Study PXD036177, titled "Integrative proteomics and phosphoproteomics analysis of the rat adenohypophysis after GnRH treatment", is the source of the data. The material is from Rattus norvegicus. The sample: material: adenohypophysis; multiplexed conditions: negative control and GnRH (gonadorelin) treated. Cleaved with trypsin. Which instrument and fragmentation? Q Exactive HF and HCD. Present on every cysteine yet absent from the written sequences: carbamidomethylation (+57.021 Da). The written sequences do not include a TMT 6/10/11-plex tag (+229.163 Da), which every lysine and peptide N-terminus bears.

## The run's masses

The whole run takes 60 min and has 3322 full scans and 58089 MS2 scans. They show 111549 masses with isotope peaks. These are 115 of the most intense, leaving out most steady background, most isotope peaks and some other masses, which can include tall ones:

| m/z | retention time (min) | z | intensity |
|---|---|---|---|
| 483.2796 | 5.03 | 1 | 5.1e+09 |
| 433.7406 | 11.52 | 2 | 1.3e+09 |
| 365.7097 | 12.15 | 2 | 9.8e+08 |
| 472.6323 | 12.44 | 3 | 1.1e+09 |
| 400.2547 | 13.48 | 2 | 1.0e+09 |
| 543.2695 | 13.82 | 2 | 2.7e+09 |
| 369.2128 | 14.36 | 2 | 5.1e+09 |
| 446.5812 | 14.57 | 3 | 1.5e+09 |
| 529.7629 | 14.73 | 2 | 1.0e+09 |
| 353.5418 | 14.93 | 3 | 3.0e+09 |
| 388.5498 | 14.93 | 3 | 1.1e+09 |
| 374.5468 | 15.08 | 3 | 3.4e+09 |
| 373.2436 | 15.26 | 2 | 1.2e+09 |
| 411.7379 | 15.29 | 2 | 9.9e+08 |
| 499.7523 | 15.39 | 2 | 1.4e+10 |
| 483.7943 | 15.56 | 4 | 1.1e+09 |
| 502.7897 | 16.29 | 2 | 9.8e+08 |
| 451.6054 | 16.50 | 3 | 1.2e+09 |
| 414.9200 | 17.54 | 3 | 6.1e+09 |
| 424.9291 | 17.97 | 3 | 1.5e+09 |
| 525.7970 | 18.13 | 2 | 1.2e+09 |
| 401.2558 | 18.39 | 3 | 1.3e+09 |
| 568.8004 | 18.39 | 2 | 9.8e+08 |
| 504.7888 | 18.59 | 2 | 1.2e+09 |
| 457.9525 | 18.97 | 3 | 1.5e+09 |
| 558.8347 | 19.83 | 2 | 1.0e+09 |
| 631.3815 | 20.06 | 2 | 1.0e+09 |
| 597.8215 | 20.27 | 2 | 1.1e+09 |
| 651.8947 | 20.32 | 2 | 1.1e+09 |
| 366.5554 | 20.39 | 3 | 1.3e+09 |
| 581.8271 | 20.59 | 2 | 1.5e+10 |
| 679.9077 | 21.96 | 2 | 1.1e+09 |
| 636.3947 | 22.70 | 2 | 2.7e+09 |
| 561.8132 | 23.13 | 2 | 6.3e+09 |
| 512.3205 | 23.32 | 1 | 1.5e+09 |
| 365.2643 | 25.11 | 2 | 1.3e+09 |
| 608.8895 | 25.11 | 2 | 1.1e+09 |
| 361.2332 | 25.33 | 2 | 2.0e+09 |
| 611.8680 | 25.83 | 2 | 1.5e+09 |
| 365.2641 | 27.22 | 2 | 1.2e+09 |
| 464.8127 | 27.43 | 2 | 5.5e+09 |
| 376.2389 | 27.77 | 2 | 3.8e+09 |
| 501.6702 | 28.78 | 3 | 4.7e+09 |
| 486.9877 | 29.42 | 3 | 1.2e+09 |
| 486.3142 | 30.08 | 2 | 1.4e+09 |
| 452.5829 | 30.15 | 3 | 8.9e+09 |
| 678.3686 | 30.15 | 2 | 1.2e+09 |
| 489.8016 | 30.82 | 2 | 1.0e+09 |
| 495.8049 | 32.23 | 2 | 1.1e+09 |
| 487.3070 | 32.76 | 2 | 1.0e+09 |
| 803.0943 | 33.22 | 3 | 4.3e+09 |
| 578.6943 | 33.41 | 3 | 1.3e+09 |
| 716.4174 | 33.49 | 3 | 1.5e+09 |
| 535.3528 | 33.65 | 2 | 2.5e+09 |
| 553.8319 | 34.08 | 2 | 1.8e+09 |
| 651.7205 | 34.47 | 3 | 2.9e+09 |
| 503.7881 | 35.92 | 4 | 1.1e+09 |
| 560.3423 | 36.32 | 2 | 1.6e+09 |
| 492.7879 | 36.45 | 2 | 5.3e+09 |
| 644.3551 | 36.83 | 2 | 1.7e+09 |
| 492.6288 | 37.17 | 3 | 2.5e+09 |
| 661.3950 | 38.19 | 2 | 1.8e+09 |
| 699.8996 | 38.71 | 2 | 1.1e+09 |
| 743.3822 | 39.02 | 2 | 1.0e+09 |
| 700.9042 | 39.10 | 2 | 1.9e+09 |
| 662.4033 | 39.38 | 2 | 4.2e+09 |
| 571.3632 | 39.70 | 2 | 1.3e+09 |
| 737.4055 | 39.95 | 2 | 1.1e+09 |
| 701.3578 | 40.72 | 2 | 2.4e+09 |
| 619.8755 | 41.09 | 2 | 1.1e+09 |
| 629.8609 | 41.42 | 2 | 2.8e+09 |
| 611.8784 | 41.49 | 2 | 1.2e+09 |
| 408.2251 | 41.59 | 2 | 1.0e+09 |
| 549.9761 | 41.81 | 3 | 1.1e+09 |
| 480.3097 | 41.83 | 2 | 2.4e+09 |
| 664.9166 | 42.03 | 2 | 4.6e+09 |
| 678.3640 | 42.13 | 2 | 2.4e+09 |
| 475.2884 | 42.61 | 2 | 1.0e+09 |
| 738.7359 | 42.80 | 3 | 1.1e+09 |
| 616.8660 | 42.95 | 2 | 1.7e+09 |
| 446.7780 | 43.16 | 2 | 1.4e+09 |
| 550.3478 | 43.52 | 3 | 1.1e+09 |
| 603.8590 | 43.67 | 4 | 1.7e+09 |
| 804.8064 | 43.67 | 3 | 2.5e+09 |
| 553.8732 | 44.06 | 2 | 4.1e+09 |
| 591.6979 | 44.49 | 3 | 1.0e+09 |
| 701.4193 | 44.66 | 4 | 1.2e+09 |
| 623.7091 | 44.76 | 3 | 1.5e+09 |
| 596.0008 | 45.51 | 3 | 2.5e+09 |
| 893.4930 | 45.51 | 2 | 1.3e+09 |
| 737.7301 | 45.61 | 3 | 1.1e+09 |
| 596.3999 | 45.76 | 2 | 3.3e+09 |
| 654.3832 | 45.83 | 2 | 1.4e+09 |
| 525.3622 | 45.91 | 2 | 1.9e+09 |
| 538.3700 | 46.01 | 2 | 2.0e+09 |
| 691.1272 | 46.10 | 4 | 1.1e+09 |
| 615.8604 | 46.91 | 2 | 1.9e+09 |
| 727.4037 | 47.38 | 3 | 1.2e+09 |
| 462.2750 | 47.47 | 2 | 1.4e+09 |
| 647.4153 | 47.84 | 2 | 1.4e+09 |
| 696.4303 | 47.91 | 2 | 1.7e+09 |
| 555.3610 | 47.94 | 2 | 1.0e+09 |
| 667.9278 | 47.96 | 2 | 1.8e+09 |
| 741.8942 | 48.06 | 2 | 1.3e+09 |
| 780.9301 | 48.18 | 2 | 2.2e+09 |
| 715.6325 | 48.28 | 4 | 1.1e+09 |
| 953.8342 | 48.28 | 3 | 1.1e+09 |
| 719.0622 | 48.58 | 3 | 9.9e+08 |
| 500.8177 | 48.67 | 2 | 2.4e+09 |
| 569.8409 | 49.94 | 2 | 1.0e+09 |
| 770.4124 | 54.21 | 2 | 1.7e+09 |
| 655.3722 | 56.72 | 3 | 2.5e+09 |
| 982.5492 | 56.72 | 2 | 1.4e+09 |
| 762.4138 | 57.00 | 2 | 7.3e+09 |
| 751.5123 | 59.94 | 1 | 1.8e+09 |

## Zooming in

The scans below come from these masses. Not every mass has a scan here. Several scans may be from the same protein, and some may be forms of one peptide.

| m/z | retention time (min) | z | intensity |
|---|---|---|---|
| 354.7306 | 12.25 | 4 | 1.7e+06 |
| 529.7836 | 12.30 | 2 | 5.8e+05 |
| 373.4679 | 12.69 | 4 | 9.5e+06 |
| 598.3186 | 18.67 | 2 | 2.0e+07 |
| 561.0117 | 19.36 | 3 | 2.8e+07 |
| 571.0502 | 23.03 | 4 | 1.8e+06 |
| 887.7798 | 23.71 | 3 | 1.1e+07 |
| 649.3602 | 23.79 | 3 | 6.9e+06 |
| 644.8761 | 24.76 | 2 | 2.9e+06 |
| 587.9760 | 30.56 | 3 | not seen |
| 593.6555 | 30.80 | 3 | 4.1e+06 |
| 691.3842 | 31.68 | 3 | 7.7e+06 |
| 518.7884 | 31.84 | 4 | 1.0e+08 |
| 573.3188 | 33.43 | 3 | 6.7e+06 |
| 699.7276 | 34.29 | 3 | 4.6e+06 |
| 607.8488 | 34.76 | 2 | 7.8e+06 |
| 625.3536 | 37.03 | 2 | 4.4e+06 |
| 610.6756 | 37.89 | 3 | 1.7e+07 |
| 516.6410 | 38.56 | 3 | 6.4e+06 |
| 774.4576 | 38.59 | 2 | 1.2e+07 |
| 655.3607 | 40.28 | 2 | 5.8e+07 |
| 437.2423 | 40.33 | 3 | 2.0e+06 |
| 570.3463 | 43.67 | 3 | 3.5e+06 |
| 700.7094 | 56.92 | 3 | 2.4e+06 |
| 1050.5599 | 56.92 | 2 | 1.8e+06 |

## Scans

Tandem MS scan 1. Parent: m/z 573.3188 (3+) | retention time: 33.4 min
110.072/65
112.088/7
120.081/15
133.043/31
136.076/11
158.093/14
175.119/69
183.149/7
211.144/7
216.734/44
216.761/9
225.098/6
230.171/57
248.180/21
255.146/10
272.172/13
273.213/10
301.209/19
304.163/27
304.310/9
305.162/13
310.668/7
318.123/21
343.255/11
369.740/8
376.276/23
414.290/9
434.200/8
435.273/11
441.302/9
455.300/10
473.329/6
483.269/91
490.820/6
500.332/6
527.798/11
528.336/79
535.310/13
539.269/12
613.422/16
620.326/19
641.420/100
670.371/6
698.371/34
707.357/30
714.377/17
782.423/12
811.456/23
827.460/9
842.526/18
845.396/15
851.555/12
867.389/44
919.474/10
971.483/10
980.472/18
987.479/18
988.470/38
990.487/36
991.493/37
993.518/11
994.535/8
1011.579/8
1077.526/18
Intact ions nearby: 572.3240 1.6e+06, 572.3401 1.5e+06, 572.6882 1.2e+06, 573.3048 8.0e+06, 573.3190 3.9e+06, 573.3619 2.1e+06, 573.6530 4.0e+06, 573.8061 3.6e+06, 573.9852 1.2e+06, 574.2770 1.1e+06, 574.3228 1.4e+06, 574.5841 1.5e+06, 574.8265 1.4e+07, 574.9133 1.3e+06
Peak labels:
m/z 175.119: y_1
m/z 272.172: y_2
m/z 483.269: y_4
m/z 620.326: y_5
m/z 310.668: y_5 2+
m/z 707.357: y_6
m/z 867.389: y_7
m/z 434.200: y_7 2+
m/z 980.472: y_8
m/z 1077.526: y_9
m/z 539.269: y_9 2+
m/z 343.255: b_1
m/z 414.290: b_2
m/z 528.336: b_3
m/z 641.420: b_4
m/z 851.555: b_6
m/z 1011.579: b_7
m/z 158.093: y_1-NH3
m/z 255.146: y_2-NH3
m/z 613.422: a_4
m/z 183.149: internal LP-CO
m/z 211.144: internal LP
m/z 225.098: internal SH
m/z 110.072: imm H
m/z 112.088: imm R-NH3
m/z 133.043: imm C(cam)
m/z 230.171: intact tag
Sequence: IANLPLCSHPNPR, confident

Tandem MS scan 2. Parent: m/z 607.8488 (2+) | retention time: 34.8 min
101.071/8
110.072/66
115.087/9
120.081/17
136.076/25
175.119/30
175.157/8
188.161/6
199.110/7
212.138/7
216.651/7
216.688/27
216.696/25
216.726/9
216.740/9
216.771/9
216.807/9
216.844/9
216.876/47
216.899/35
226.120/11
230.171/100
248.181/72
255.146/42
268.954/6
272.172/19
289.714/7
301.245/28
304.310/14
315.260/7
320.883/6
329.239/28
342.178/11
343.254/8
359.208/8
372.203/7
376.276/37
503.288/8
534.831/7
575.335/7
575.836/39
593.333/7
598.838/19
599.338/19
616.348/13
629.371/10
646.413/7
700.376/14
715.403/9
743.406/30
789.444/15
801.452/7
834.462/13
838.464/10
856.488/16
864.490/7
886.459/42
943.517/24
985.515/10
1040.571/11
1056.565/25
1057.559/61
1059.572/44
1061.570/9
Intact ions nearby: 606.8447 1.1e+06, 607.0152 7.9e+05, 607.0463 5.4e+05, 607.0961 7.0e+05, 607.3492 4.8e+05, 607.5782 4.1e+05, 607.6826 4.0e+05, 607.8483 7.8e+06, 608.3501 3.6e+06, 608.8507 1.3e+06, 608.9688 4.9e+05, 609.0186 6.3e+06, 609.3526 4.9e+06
Peak labels:
m/z 175.119: y_1
m/z 272.172: y_2
m/z 359.208: y_3
m/z 700.376: y_6
m/z 886.459: y_7
m/z 329.239: b_1
m/z 629.371: b_3
m/z 743.406: b_4
m/z 856.488: b_5
m/z 943.517: b_6
m/z 1040.571: b_7
m/z 255.146: y_2-NH3
m/z 342.178: y_3-NH3
m/z 301.245: a_1
m/z 598.838: precursor-H2O 2+
m/z 599.338: precursor-NH3 2+
m/z 230.171: intact tag
Sequence: VWNNLSPR, confident

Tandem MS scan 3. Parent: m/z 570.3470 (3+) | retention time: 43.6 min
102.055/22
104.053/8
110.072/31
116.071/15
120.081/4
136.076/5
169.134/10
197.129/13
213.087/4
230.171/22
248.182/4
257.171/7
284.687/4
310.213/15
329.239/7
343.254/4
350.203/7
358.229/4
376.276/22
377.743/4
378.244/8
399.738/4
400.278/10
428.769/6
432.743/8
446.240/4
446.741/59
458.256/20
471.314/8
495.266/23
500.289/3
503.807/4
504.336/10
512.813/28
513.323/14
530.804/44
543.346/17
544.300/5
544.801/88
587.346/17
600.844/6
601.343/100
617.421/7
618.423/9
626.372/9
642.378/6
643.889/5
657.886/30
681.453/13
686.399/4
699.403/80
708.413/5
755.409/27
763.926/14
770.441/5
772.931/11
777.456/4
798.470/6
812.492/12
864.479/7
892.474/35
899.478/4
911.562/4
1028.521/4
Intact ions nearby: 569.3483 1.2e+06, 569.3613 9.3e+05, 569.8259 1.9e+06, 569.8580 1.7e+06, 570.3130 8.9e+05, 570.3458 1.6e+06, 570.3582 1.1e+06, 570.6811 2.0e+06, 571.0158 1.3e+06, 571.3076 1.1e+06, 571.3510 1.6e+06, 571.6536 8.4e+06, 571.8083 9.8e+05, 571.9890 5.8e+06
Peak labels:
m/z 376.276: y_1
m/z 257.171: y_2 2+
m/z 642.378: y_3
m/z 699.403: y_4
m/z 350.203: y_4 2+
m/z 798.470: y_5
m/z 399.738: y_5 2+
m/z 358.229: b_1
m/z 471.314: b_2
m/z 681.453: b_4
m/z 812.492: b_5
m/z 911.562: b_6
m/z 102.055: imm E
m/z 104.053: imm M
m/z 110.072: imm H
m/z 230.171: intact tag
Sequence: QLPLMVVGEHK, confident

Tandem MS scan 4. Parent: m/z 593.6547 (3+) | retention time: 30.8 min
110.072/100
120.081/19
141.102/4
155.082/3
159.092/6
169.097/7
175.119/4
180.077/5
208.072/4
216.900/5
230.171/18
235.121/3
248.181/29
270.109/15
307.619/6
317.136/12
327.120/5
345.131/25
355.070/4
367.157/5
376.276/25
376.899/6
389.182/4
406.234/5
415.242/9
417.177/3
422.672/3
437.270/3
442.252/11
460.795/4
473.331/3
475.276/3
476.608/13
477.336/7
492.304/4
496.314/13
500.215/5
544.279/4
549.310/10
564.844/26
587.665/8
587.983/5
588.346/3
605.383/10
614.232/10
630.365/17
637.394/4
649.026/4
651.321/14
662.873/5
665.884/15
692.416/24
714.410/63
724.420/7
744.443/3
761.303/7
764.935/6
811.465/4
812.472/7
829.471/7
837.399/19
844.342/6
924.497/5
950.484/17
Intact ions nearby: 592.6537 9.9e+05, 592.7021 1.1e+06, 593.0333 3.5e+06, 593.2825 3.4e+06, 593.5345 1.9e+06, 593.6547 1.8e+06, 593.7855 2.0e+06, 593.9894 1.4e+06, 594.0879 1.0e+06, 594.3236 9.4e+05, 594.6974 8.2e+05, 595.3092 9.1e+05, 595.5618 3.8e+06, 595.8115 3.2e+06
Peak labels:
m/z 376.276: y_1
m/z 605.383: y_3
m/z 692.416: y_4
m/z 829.471: y_5
m/z 415.242: y_5 2+
m/z 651.321: b_3
m/z 837.399: b_4
m/z 950.484: b_5
m/z 544.279: b_6 2+
m/z 811.465: y_5-H2O
m/z 406.234: y_5-H2O 2+
m/z 587.983: precursor-NH3 3+
m/z 110.072: imm H
m/z 159.092: imm W
m/z 230.171: intact tag
Sequence: EYEWIHSQTK, confident

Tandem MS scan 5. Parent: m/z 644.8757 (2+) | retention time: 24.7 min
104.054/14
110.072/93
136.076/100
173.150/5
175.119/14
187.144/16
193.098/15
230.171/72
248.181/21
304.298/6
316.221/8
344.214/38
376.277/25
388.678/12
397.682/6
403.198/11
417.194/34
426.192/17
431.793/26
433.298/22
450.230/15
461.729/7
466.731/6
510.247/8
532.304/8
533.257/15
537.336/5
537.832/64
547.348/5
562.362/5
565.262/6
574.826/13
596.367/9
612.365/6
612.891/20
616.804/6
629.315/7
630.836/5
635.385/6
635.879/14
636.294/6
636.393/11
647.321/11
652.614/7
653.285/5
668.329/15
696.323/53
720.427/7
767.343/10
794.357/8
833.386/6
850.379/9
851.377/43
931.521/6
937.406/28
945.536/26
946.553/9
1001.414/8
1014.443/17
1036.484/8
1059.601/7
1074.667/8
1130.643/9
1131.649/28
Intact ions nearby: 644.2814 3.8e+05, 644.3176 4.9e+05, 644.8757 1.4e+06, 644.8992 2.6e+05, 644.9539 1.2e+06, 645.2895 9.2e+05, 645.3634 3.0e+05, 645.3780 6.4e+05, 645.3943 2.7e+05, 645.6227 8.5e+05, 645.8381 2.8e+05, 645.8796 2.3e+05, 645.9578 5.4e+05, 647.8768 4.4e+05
Peak labels:
m/z 376.277: y_1
m/z 720.427: y_4
m/z 945.536: y_6
m/z 344.214: b_1
m/z 316.221: a_1
m/z 230.171: intact tag
Sequence: NPQGTWK, probable
Probably mixed in: DMGYHVSM(+15.99)MADSTSR/3 at m/z 644.96, with y_1 175.119, y_4 450.230, b_3 533.257, y_5 565.262, y_6 636.294, b_4 696.323, b_5 833.386

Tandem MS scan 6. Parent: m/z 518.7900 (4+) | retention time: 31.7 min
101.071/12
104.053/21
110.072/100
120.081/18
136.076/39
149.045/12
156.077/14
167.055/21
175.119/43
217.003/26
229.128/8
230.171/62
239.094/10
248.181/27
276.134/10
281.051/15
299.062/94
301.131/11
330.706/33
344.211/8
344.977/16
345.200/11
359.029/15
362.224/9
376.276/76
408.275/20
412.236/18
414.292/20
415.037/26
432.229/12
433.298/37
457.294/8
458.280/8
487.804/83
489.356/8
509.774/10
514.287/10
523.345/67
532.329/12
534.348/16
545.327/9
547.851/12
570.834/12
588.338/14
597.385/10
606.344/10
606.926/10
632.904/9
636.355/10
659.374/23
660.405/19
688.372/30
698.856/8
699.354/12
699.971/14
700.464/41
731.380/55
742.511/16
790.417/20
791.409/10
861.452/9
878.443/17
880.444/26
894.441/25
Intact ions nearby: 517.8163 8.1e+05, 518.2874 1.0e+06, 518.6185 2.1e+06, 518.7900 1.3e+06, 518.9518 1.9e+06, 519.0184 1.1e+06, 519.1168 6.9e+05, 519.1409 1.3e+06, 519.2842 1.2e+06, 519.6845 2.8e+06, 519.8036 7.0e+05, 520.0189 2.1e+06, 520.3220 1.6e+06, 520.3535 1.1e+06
Peak labels:
m/z 376.276: y_1
m/z 433.298: y_2
m/z 534.348: y_3
m/z 414.292: b_2
m/z 545.327: b_3
m/z 688.372: b_9 2+
m/z 514.287: precursor-H2O 4+
m/z 104.053: imm M
m/z 136.076: imm Y
m/z 230.171: intact tag
Sequence: AIMGN(+0.98)GKEDYTGK, probable

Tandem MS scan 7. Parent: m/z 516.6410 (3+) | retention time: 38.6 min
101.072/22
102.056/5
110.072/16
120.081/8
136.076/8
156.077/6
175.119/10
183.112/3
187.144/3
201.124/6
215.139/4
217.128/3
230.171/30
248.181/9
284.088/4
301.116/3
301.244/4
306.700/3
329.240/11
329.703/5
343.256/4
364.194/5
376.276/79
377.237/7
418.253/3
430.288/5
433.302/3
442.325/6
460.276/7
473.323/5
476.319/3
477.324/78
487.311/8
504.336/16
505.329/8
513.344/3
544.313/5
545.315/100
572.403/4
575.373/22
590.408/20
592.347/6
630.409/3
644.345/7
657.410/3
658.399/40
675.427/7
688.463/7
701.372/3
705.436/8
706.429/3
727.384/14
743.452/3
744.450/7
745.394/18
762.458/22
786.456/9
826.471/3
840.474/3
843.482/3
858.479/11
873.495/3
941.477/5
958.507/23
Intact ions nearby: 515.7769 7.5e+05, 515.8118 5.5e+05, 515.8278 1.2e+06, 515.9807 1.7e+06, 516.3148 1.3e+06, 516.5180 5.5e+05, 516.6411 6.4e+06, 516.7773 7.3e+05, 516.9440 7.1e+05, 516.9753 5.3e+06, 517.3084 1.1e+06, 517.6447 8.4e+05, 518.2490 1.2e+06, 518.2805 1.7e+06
Peak labels:
m/z 376.276: y_1
m/z 477.324: y_2
m/z 590.408: y_3
m/z 705.436: y_4
m/z 762.458: y_5
m/z 329.240: b_1
m/z 430.288: b_2
m/z 545.315: b_3
m/z 658.399: b_4
m/z 786.456: b_5
m/z 843.482: b_6
m/z 958.507: b_7
m/z 572.403: y_3-H2O
m/z 744.450: y_5-H2O
m/z 873.495: y_6-NH3
m/z 941.477: b_7-NH3
m/z 301.244: a_1
m/z 630.409: a_4
m/z 187.144: internal LT-CO
m/z 215.139: internal LT
m/z 301.116: internal QGD
m/z 101.072: imm Q
m/z 230.171: intact tag
Sequence: VTDLQGDLTK, confident

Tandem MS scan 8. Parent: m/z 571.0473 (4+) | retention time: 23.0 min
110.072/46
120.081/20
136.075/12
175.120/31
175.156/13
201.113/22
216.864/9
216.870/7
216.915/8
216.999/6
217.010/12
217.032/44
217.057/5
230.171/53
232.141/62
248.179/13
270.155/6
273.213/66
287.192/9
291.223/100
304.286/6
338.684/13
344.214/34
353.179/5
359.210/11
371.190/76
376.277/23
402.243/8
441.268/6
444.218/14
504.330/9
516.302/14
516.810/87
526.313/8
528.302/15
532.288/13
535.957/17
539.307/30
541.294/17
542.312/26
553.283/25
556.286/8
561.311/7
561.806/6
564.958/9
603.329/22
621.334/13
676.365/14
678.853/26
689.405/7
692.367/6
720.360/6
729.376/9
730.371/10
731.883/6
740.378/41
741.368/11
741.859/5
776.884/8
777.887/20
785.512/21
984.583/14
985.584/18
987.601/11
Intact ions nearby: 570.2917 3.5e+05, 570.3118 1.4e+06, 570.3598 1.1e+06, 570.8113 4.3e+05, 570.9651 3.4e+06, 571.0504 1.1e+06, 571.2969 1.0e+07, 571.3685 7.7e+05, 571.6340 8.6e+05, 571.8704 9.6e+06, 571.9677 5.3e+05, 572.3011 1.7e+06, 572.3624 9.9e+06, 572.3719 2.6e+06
Peak labels:
m/z 175.120: y_1
m/z 402.243: y_3
m/z 539.307: y_4
m/z 270.155: y_4 2+
m/z 676.365: y_5
m/z 338.684: y_5 2+
m/z 776.884: y_13 2+
m/z 528.302: b_8 2+
m/z 621.334: b_10 2+
m/z 678.853: b_11 2+
m/z 729.376: b_12 2+
m/z 720.360: b_12-H2O 2+
m/z 110.072: imm H
m/z 120.081: imm F
m/z 230.171: intact tag
Sequence: RPGTSLVDADDTFHHQVR with an M+1 precursor, confident

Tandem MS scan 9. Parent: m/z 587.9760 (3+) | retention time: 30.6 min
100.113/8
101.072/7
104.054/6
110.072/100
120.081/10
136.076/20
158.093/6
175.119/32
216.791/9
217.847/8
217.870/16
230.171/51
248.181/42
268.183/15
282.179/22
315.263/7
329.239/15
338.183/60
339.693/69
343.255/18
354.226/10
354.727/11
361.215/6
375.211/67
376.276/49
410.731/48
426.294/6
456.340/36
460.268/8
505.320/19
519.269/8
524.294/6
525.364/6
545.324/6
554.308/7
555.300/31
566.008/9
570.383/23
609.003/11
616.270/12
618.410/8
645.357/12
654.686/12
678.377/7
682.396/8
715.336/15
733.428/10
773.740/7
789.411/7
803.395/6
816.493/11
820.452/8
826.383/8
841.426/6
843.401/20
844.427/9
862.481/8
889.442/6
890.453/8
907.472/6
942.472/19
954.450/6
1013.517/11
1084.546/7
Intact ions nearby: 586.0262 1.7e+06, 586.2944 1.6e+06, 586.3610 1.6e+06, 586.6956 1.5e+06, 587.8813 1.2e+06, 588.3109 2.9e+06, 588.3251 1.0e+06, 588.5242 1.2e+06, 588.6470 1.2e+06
Peak labels:
m/z 175.119: y_1
m/z 338.183: y_2
m/z 616.270: y_4
m/z 715.336: y_5
m/z 843.401: y_6
m/z 942.472: y_7
m/z 1013.517: y_8
m/z 1084.546: y_9
m/z 329.239: b_1
m/z 426.294: b_2
m/z 282.179: b_3 2+
m/z 678.377: b_4
m/z 339.693: b_4 2+
m/z 375.211: b_5 2+
m/z 820.452: b_6
m/z 410.731: b_6 2+
m/z 460.268: b_7 2+
m/z 524.294: b_8 2+
m/z 158.093: y_1-NH3
m/z 826.383: y_6-NH3
m/z 101.072: imm Q
m/z 110.072: imm H
m/z 136.076: imm Y
m/z 230.171: intact tag
Sequence: VPHN(+0.98)AAVQVYDYR, confident

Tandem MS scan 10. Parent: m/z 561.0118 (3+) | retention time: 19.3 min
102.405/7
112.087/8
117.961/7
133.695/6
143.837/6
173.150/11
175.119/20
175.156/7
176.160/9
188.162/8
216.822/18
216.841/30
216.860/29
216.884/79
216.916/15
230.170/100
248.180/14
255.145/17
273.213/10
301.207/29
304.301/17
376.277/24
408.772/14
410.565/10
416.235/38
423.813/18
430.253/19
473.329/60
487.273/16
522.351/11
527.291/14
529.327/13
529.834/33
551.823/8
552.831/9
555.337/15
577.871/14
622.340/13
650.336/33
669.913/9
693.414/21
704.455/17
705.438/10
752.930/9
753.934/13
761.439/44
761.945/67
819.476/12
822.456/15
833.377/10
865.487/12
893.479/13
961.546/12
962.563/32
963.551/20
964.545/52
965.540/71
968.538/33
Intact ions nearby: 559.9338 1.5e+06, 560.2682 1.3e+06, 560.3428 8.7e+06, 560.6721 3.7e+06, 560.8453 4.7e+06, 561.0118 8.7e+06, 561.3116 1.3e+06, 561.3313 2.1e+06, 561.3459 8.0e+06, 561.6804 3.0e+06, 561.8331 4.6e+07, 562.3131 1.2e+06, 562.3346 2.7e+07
Peak labels:
m/z 175.119: y_1
m/z 527.291: y_5
m/z 865.487: y_8
m/z 408.772: b_4 2+
m/z 577.871: b_7 2+
m/z 669.913: b_9 2+
m/z 705.438: b_10 2+
m/z 255.145: y_2-NH3
m/z 555.337: precursor-NH3 3+
m/z 112.087: imm R-NH3
m/z 230.170: intact tag
Sequence: GTAKPLQPSAPR, probable

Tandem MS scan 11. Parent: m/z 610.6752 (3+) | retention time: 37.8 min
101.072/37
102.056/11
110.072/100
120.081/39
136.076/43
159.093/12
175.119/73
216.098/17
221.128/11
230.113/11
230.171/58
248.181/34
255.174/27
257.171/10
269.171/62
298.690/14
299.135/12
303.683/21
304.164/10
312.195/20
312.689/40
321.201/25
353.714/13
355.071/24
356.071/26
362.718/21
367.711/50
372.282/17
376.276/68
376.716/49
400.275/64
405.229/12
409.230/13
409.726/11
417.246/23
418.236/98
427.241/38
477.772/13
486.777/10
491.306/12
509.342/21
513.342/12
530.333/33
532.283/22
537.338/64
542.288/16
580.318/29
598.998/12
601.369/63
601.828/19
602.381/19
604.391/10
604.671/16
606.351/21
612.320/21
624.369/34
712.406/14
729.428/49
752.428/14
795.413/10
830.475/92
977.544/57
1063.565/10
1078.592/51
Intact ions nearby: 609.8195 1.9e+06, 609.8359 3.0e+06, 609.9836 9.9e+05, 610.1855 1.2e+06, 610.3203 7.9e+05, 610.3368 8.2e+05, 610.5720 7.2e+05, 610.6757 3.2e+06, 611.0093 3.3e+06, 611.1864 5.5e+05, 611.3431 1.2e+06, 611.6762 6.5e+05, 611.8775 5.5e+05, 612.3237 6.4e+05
Peak labels:
m/z 175.119: y_1
m/z 304.164: y_2
m/z 417.246: y_3
m/z 530.333: y_4
m/z 601.369: y_5
m/z 729.428: y_6
m/z 830.475: y_7
m/z 977.544: y_8
m/z 1078.592: y_9
m/z 400.275: b_2
m/z 537.338: b_3
m/z 269.171: b_3 2+
m/z 624.369: b_4
m/z 312.689: b_4 2+
m/z 752.428: b_5
m/z 376.716: b_5 2+
m/z 427.241: b_6 2+
m/z 712.406: y_6-NH3
m/z 606.351: b_4-H2O
m/z 303.683: b_4-H2O 2+
m/z 367.711: b_5-H2O 2+
m/z 418.236: b_6-H2O 2+
m/z 542.288: b_8-H2O 2+
m/z 372.282: a_2
m/z 509.342: a_3
m/z 604.671: precursor-H2O 3+
m/z 216.098: internal SQ
m/z 230.113: internal QT
m/z 101.072: imm Q
m/z 102.056: imm E
m/z 110.072: imm H
m/z 120.081: imm F
m/z 230.171: intact tag
Sequence: GLHSQTFTQALLER, confident

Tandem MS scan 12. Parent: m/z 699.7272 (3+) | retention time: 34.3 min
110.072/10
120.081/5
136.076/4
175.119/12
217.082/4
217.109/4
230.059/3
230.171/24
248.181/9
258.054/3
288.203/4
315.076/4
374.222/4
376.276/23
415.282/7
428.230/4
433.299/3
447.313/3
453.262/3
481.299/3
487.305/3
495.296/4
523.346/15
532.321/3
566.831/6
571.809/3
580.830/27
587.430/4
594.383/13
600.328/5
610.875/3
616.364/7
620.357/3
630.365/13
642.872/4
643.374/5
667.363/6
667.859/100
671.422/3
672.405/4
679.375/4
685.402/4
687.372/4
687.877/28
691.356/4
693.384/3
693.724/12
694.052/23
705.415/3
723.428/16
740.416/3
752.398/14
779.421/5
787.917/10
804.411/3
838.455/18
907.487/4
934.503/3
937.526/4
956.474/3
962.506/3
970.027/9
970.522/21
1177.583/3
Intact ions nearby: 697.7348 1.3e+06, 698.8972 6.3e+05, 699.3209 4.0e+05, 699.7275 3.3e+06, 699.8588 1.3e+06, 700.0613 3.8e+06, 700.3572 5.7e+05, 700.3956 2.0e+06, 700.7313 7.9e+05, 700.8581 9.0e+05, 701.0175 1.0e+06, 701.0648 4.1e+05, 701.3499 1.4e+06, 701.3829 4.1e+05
Peak labels:
m/z 376.276: y_1
m/z 523.346: y_2
m/z 594.383: y_3
m/z 723.428: y_4
m/z 838.455: y_5
m/z 937.526: y_6
m/z 587.430: b_1
m/z 415.282: b_3 2+
m/z 495.296: b_4 2+
m/z 580.830: b_6 2+
m/z 630.365: b_7 2+
m/z 687.877: b_8 2+
m/z 752.398: b_9 2+
m/z 787.917: b_10 2+
m/z 705.415: y_4-H2O
m/z 693.724: precursor-H2O 3+
m/z 694.052: precursor-NH3 3+
m/z 120.081: imm F
m/z 230.171: intact tag
Sequence: KLECGNVDEAFK, confident

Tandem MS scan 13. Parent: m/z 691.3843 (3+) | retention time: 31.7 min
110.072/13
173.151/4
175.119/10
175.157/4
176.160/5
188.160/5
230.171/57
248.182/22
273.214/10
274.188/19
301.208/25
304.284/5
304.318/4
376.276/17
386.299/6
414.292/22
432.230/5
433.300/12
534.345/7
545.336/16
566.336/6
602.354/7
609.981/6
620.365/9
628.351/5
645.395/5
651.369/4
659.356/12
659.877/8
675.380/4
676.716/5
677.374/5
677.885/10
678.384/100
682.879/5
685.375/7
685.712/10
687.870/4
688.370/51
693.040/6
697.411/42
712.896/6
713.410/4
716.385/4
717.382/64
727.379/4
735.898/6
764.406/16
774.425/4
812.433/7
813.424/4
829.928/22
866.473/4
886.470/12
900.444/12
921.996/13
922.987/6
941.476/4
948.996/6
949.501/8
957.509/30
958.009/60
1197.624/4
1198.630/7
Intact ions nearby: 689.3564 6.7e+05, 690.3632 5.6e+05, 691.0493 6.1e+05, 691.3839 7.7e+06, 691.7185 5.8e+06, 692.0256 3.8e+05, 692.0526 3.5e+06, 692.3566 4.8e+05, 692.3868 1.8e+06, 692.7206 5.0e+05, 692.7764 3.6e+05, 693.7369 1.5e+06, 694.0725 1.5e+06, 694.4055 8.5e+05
Same neutral mass as scan 6, at another charge and at about the same time. The peaks in common include scan 6's b_2, b_3, b_9 2+, y_1, y_2 and y_3.
Peak labels:
m/z 376.276: y_1
m/z 433.300: y_2
m/z 534.345: y_3
m/z 697.411: y_4
m/z 812.433: y_5
m/z 941.476: y_6
m/z 678.384: y_8 2+
m/z 735.898: y_9 2+
m/z 764.406: y_10 2+
m/z 829.928: y_11 2+
m/z 886.470: y_12 2+
m/z 301.208: b_1
m/z 414.292: b_2
m/z 545.336: b_3
m/z 602.354: b_4
m/z 717.382: b_5
m/z 566.336: b_7 2+
m/z 688.370: b_9 2+
m/z 727.379: y_9-NH3 2+
m/z 273.214: a_1
m/z 386.299: a_2
m/z 685.375: precursor-H2O 3+
m/z 685.712: precursor-NH3 3+
m/z 659.356: internal N(+0.98)GKE
m/z 230.171: intact tag
Sequence: AIMGN(+0.98)GKEDYTGK, confident

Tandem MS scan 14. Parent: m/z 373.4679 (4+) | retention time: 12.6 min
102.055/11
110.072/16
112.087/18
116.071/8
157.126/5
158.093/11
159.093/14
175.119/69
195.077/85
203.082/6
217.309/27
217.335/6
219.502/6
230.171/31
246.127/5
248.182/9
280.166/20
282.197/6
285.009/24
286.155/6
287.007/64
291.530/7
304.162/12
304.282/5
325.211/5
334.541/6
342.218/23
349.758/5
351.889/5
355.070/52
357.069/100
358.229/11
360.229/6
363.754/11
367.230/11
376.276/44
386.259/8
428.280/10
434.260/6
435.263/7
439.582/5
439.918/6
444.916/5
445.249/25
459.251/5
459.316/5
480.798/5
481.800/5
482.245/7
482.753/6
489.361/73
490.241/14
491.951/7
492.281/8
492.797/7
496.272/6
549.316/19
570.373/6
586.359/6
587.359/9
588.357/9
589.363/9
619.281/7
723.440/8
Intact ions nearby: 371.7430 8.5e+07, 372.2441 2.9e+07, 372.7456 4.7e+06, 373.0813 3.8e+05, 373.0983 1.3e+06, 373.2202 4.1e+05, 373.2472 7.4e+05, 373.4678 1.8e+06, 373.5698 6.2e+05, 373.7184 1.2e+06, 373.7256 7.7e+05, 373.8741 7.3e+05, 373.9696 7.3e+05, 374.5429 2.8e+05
Peak labels: none
Sequence: unidentified

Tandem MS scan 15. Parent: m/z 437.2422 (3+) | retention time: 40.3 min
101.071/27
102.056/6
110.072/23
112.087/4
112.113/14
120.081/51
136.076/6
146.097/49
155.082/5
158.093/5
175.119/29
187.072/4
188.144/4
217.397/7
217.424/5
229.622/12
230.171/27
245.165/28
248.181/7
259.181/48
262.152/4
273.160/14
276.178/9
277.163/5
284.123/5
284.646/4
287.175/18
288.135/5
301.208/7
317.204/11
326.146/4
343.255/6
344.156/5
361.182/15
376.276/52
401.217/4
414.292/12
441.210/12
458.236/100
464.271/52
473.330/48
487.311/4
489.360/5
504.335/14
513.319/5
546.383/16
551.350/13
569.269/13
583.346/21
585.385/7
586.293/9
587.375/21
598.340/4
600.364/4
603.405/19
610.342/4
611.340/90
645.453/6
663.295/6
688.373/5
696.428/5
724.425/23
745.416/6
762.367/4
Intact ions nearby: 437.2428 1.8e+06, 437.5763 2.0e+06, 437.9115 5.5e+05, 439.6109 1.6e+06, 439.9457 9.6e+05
Peak labels:
m/z 175.119: y_1
m/z 361.182: y_3
m/z 458.236: y_4
m/z 229.622: y_4 2+
m/z 586.293: y_5
m/z 317.204: b_1
m/z 464.271: b_2
m/z 611.340: b_3
m/z 724.425: b_4
m/z 158.093: y_1-NH3
m/z 344.156: y_3-NH3
m/z 441.210: y_4-NH3
m/z 569.269: y_5-NH3
m/z 284.646: y_5-H2O 2+
m/z 583.346: a_3
m/z 696.428: a_4
m/z 155.082: internal PG
m/z 187.072: internal GE
m/z 284.123: internal PGE
m/z 101.071: imm Q
m/z 102.056: imm E
m/z 112.087: imm R-NH3
m/z 120.081: imm F
m/z 230.171: intact tag
Sequence: SFFLQPGER, confident

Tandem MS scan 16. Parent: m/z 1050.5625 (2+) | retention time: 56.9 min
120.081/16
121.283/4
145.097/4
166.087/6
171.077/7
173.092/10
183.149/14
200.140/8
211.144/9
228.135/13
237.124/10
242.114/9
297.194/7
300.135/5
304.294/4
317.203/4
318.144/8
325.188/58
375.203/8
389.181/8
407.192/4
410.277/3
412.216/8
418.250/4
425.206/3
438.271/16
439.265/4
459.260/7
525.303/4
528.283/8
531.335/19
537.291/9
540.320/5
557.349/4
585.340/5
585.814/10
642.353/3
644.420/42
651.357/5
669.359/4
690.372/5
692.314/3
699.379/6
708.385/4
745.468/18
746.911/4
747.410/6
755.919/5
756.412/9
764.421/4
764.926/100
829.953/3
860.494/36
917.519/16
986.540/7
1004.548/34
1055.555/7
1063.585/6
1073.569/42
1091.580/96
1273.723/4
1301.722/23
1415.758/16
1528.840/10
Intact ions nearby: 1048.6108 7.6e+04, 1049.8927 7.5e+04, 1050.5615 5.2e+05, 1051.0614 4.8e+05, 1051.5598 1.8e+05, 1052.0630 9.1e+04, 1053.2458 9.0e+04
Peak labels:
m/z 166.087: y_1
m/z 237.124: y_2
m/z 425.206: y_4
m/z 317.203: b_1
m/z 418.250: b_2
m/z 531.335: b_3
m/z 644.420: b_4
m/z 745.468: b_5
m/z 860.494: b_6
m/z 917.519: b_7
m/z 1004.548: b_8
m/z 1091.580: b_9
m/z 1301.722: b_11
m/z 1415.758: b_12
m/z 1528.840: b_13
m/z 407.192: y_4-H2O
m/z 986.540: b_8-H2O
m/z 1073.569: b_9-H2O
m/z 1063.585: a_9
m/z 1273.723: a_11
m/z 145.097: internal TA-CO
m/z 173.092: internal TA
m/z 183.149: internal PI-CO
m/z 200.140: internal IN-CO
m/z 211.144: internal PI
m/z 228.135: internal IN
m/z 325.188: internal PIN
m/z 375.203: internal NLF
m/z 438.271: internal PINL
m/z 585.340: internal PINLF
m/z 120.081: imm F
Sequence: STLITDGSSPINLFSTAF, confident

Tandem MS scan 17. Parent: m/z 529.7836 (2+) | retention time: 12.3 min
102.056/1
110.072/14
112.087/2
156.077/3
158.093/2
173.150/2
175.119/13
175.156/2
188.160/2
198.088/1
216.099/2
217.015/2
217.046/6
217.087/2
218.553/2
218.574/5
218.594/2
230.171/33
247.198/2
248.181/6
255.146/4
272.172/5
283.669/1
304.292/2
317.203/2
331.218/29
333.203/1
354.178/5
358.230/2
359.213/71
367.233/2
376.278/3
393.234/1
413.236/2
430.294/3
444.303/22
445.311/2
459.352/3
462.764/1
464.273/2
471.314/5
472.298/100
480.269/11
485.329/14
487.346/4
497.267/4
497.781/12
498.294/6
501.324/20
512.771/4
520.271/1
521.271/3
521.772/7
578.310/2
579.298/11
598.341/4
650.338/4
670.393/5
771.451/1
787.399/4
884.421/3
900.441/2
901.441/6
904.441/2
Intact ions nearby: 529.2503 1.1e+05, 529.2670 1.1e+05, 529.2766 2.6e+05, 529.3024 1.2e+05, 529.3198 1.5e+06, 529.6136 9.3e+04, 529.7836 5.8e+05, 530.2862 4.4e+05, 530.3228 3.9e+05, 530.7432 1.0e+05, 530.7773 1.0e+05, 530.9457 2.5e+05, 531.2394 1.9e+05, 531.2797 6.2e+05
Peak labels:
m/z 175.119: y_1
m/z 272.172: y_2
m/z 480.269: y_4
m/z 317.203: b_1
m/z 464.273: b_2
m/z 579.298: b_3
m/z 650.338: b_4
m/z 787.399: b_5
m/z 158.093: y_1-NH3
m/z 255.146: y_2-NH3
m/z 521.271: precursor-NH3 2+
m/z 110.072: imm H
m/z 112.087: imm R-NH3
m/z 230.171: intact tag
Sequence: SFDAHPR, probable

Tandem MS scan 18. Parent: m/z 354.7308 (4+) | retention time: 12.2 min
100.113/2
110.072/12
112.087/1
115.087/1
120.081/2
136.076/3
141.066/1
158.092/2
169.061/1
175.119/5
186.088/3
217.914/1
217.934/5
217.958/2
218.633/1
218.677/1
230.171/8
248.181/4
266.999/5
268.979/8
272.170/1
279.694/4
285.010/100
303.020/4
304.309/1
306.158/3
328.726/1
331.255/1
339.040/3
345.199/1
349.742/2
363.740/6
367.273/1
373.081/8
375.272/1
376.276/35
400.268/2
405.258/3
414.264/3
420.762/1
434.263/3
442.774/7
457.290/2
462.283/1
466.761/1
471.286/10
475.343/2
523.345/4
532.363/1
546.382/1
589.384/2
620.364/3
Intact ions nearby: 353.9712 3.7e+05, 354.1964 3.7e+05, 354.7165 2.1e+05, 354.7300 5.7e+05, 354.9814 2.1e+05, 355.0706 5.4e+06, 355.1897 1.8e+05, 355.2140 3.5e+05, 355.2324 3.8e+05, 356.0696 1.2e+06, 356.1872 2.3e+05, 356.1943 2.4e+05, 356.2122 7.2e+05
Peak labels:
m/z 376.276: y_1
m/z 475.343: y_2
m/z 532.363: y_3
m/z 230.171: intact tag
Sequence: AAVALAGTGVK, likely

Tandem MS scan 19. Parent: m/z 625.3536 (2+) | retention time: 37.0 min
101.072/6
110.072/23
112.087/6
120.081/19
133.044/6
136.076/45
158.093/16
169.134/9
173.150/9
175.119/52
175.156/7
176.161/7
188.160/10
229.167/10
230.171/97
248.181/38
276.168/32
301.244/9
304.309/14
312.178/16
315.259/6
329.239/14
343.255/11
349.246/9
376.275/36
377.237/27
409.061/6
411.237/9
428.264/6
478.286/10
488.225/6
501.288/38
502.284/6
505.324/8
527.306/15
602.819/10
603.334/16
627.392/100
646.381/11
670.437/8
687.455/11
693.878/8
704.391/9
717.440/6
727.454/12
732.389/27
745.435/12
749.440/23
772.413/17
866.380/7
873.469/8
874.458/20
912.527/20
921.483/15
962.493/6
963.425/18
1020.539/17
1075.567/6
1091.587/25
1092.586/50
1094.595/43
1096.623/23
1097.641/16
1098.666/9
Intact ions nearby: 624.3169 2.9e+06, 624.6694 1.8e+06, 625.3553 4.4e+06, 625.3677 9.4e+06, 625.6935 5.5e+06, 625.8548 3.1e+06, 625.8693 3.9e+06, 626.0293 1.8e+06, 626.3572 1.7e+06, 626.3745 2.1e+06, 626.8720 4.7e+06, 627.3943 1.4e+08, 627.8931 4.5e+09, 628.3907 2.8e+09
Peak labels:
m/z 175.119: y_1
m/z 772.413: y_7
m/z 873.469: y_8
m/z 377.237: b_1
m/z 478.286: b_2
m/z 646.381: b_4
m/z 745.435: b_5
m/z 962.493: b_7
m/z 1075.567: b_8
m/z 158.093: y_1-NH3
m/z 488.225: y_4-NH3
m/z 349.246: a_1
m/z 112.087: imm R-NH3
m/z 120.081: imm F
m/z 133.044: imm C(cam)
m/z 230.171: intact tag
Sequence: FTPAVCGLR, confident

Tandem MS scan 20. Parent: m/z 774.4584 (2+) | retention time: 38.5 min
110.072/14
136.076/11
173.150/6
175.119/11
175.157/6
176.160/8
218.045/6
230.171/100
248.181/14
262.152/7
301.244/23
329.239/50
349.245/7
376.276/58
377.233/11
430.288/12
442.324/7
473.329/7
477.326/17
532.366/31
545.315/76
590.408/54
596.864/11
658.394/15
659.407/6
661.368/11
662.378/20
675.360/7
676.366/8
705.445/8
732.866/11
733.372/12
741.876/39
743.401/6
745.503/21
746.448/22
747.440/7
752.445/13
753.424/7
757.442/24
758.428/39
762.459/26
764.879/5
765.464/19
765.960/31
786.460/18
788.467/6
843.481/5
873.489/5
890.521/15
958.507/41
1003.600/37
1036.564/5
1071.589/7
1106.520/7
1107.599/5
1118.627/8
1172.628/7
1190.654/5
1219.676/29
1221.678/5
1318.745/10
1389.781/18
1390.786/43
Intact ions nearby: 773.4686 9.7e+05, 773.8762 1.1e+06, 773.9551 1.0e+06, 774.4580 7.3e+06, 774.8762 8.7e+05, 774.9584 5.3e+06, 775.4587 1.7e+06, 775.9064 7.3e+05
Same neutral mass as scan 7, at another charge and at about the same time. Shared peaks include scan 7's b_4, b_5, b_6, b_7, y_1, y_2, y_3 and y_5.
Peak labels:
m/z 376.276: y_1
m/z 477.326: y_2
m/z 590.408: y_3
m/z 762.459: y_5
m/z 890.521: y_6
m/z 1003.600: y_7
m/z 1118.627: y_8
m/z 1219.676: y_9
m/z 329.239: b_1
m/z 430.288: b_2
m/z 545.315: b_3
m/z 658.394: b_4
m/z 786.460: b_5
m/z 843.481: b_6
m/z 958.507: b_7
m/z 1071.589: b_8
m/z 1172.628: b_9
m/z 873.489: y_6-NH3
m/z 301.244: a_1
m/z 230.171: intact tag
Sequence: VTDLQGDLTK, confident

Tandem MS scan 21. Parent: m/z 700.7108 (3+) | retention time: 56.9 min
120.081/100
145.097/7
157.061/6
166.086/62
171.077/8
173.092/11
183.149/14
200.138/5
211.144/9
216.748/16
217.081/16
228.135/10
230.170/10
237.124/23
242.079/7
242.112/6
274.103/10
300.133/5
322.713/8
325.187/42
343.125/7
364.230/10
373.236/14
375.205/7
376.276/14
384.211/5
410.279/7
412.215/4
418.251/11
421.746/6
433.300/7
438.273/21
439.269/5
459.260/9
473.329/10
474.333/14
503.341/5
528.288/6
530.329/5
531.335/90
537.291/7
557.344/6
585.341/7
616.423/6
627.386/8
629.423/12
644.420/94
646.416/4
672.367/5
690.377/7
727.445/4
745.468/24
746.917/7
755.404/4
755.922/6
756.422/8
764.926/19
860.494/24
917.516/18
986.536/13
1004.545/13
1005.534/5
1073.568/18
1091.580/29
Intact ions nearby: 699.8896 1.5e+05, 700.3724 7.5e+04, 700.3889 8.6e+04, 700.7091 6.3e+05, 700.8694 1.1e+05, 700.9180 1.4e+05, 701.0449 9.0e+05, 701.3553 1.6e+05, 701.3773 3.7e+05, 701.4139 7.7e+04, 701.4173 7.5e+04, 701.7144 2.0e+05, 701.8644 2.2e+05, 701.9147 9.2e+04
The same neutral mass as scan 16, at another charge and at about the same time. The peaks in common include scan 16's b_4, b_5, b_6, b_7, b_8, b_9, y_1 and y_2.
Peak labels:
m/z 166.086: y_1
m/z 237.124: y_2
m/z 418.251: b_2
m/z 531.335: b_3
m/z 644.420: b_4
m/z 745.468: b_5
m/z 860.494: b_6
m/z 917.516: b_7
m/z 1004.545: b_8
m/z 1091.580: b_9
m/z 986.536: b_8-H2O
m/z 1073.568: b_9-H2O
m/z 503.341: a_3
m/z 616.423: a_4
m/z 145.097: internal TA-CO
m/z 173.092: internal TA
m/z 183.149: internal PI-CO
m/z 200.138: internal IN-CO
m/z 211.144: internal PI
m/z 217.081: internal TD
m/z 228.135: internal IN
m/z 274.103: internal TDG
m/z 325.187: internal PIN
m/z 375.205: internal NLF
m/z 438.273: internal PINL
m/z 585.341: internal PINLF
m/z 120.081: imm F
m/z 230.170: intact tag
Sequence: STLITDGSSPINLFSTAF, confident

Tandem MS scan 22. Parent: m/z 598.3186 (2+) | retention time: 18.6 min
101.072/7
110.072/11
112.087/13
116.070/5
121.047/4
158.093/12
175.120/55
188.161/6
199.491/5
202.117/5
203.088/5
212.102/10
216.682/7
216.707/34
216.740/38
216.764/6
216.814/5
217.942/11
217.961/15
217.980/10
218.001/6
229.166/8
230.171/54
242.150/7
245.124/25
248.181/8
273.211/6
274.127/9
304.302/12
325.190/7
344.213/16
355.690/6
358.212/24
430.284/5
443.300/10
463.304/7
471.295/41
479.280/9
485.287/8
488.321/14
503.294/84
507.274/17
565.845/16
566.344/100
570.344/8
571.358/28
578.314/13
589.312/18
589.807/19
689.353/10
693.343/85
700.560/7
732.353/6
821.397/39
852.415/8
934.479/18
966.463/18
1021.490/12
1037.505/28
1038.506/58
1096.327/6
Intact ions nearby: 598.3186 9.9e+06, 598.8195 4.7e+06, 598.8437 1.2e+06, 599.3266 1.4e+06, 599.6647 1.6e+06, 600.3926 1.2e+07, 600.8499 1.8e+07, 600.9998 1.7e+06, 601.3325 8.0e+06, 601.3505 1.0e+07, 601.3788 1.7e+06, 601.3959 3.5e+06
Peak labels:
m/z 175.120: y_1
m/z 503.294: y_4
m/z 689.353: y_6
m/z 852.415: y_7
m/z 344.213: b_1
m/z 507.274: b_2
m/z 578.314: b_3
m/z 693.343: b_4
m/z 821.397: b_5
m/z 934.479: b_6
m/z 158.093: y_1-NH3
m/z 245.124: y_2-NH3
m/z 358.212: y_3-NH3
m/z 485.287: y_4-H2O
m/z 479.280: a_2
m/z 589.312: precursor-H2O 2+
m/z 589.807: precursor-NH3 2+
m/z 242.150: internal QI
m/z 101.072: imm Q
m/z 112.087: imm R-NH3
m/z 230.171: intact tag
Sequence: NYADQISR, confident

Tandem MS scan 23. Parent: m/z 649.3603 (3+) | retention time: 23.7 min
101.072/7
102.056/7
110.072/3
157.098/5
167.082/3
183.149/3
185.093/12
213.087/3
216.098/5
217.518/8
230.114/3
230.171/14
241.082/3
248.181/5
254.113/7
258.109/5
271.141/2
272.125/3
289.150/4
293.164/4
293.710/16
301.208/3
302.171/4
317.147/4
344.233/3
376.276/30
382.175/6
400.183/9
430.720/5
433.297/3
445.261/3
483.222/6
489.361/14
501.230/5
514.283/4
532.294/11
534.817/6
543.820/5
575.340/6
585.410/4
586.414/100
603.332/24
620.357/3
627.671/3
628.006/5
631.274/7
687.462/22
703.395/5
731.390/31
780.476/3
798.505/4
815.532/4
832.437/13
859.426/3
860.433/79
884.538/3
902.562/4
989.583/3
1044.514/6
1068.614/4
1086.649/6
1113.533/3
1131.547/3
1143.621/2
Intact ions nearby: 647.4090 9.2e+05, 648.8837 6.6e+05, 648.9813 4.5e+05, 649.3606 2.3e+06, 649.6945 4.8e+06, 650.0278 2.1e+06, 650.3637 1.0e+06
Peak labels:
m/z 376.276: y_1
m/z 489.361: y_2
m/z 586.414: y_3
m/z 293.710: y_3 2+
m/z 687.462: y_4
m/z 344.233: y_4 2+
m/z 902.562: y_6
m/z 989.583: y_7
m/z 543.820: y_8 2+
m/z 301.208: b_1
m/z 445.261: b_3
m/z 532.294: b_4
m/z 603.332: b_5
m/z 731.390: b_6
m/z 860.433: b_7
m/z 1044.514: b_9
m/z 1131.547: b_10
m/z 884.538: y_6-H2O
m/z 534.817: y_8-H2O 2+
m/z 514.283: b_4-H2O
m/z 1113.533: b_10-H2O
m/z 575.340: a_5
m/z 703.395: a_6
m/z 832.437: a_7
m/z 157.098: internal PS-CO
m/z 167.082: internal PS-H2O
m/z 185.093: internal PS
m/z 216.098: internal SQ
m/z 230.114: internal QT
m/z 254.113: internal PSS-H2O
m/z 258.109: internal QE
m/z 272.125: internal PSS
m/z 317.147: internal SQT
m/z 400.183: internal PSSQ
m/z 501.230: internal PSSQT
m/z 101.072: imm Q
m/z 102.056: imm E
m/z 230.171: intact tag
Sequence: AGSSAQEPSSQTPLK, confident

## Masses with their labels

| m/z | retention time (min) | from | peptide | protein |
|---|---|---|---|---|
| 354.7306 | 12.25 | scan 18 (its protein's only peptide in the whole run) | AAVALAGTGVK (uncertain) | RCG53610 (A6J9N9), if the peptide is right (rests on one peptide) |
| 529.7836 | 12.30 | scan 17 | SFDAHPR | Spag9 |
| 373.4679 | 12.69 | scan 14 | unknown | - |
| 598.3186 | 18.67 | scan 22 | NYADQISR | Spag9 |
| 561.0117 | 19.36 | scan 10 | GTAKPLQPSAPR | Mvp |
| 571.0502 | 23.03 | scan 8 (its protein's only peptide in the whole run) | RPGTSLVDADDTFHHQVR with an M+1 precursor | Emd (rests on one peptide) |
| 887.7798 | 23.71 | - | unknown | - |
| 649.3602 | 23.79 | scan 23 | AGSSAQEPSSQTPLK | Spag9 |
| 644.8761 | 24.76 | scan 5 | NPQGTWK | Aox1 |
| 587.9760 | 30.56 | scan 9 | VPHN(+0.98)AAVQVYDYR | Mvp |
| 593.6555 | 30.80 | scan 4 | EYEWIHSQTK | Chd2 |
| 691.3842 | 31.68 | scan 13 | AIMGN(+0.98)GKEDYTGK | Sms |
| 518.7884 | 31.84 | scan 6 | AIMGN(+0.98)GKEDYTGK | Sms |
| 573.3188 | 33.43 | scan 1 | IANLPLCSHPNPR | Srm |
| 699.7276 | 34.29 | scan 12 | KLECGNVDEAFK | Aox1 |
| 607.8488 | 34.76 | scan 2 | VWNNLSPR | Las1l |
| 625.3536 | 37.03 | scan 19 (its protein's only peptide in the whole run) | FTPAVCGLR | Ltbp4 (rests on one peptide) |
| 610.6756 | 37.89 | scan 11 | GLHSQTFTQALLER | Las1l |
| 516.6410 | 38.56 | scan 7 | VTDLQGDLTK | Wdr47 |
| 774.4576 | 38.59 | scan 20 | VTDLQGDLTK | Wdr47 |
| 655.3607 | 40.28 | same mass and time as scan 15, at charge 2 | SFFLQPGER | Mvp |
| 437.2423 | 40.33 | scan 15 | SFFLQPGER | Mvp |
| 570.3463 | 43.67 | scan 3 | QLPLMVVGEHK | Wdr47 |
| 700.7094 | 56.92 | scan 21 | STLITDGSSPINLFSTAF | Mvp |
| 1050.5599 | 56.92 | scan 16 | STLITDGSSPINLFSTAF | Mvp |

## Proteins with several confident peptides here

- Scans 2 and 11: 2 peptides of LAS1-like, ribosome biogenesis factor (Las1l, A0A096MJM8). These scans cover residues 280-287 and 372-385 of its 778 residues.
- Scans 3, 7 and 20: 2 peptides of WD repeat domain 47 (Wdr47, G3V9M3). These scans cover residues 877-897 of its 928 residues.
- Scans 5 and 12: 2 peptides of Aldehyde oxidase 1 (Aox1, Q9Z0U5). These scans cover residues 717-728 and 1112-1118 of its 1333 residues.
- Scans 9, 10, 15, 16 and 21: 4 peptides of Major vault protein (Mvp, Q62667). These scans cover residues 307-315, 441-452, 462-474 and 829-846 of its 861 residues.
- Scans 17, 22 and 23: 3 peptides of C-Jun-amino-terminal kinase-interacting protein 4 (Spag9, A0A0G2K6E8). These scans cover residues 137-144, 1085-1091 and 1270-1284 of its 1352 residues.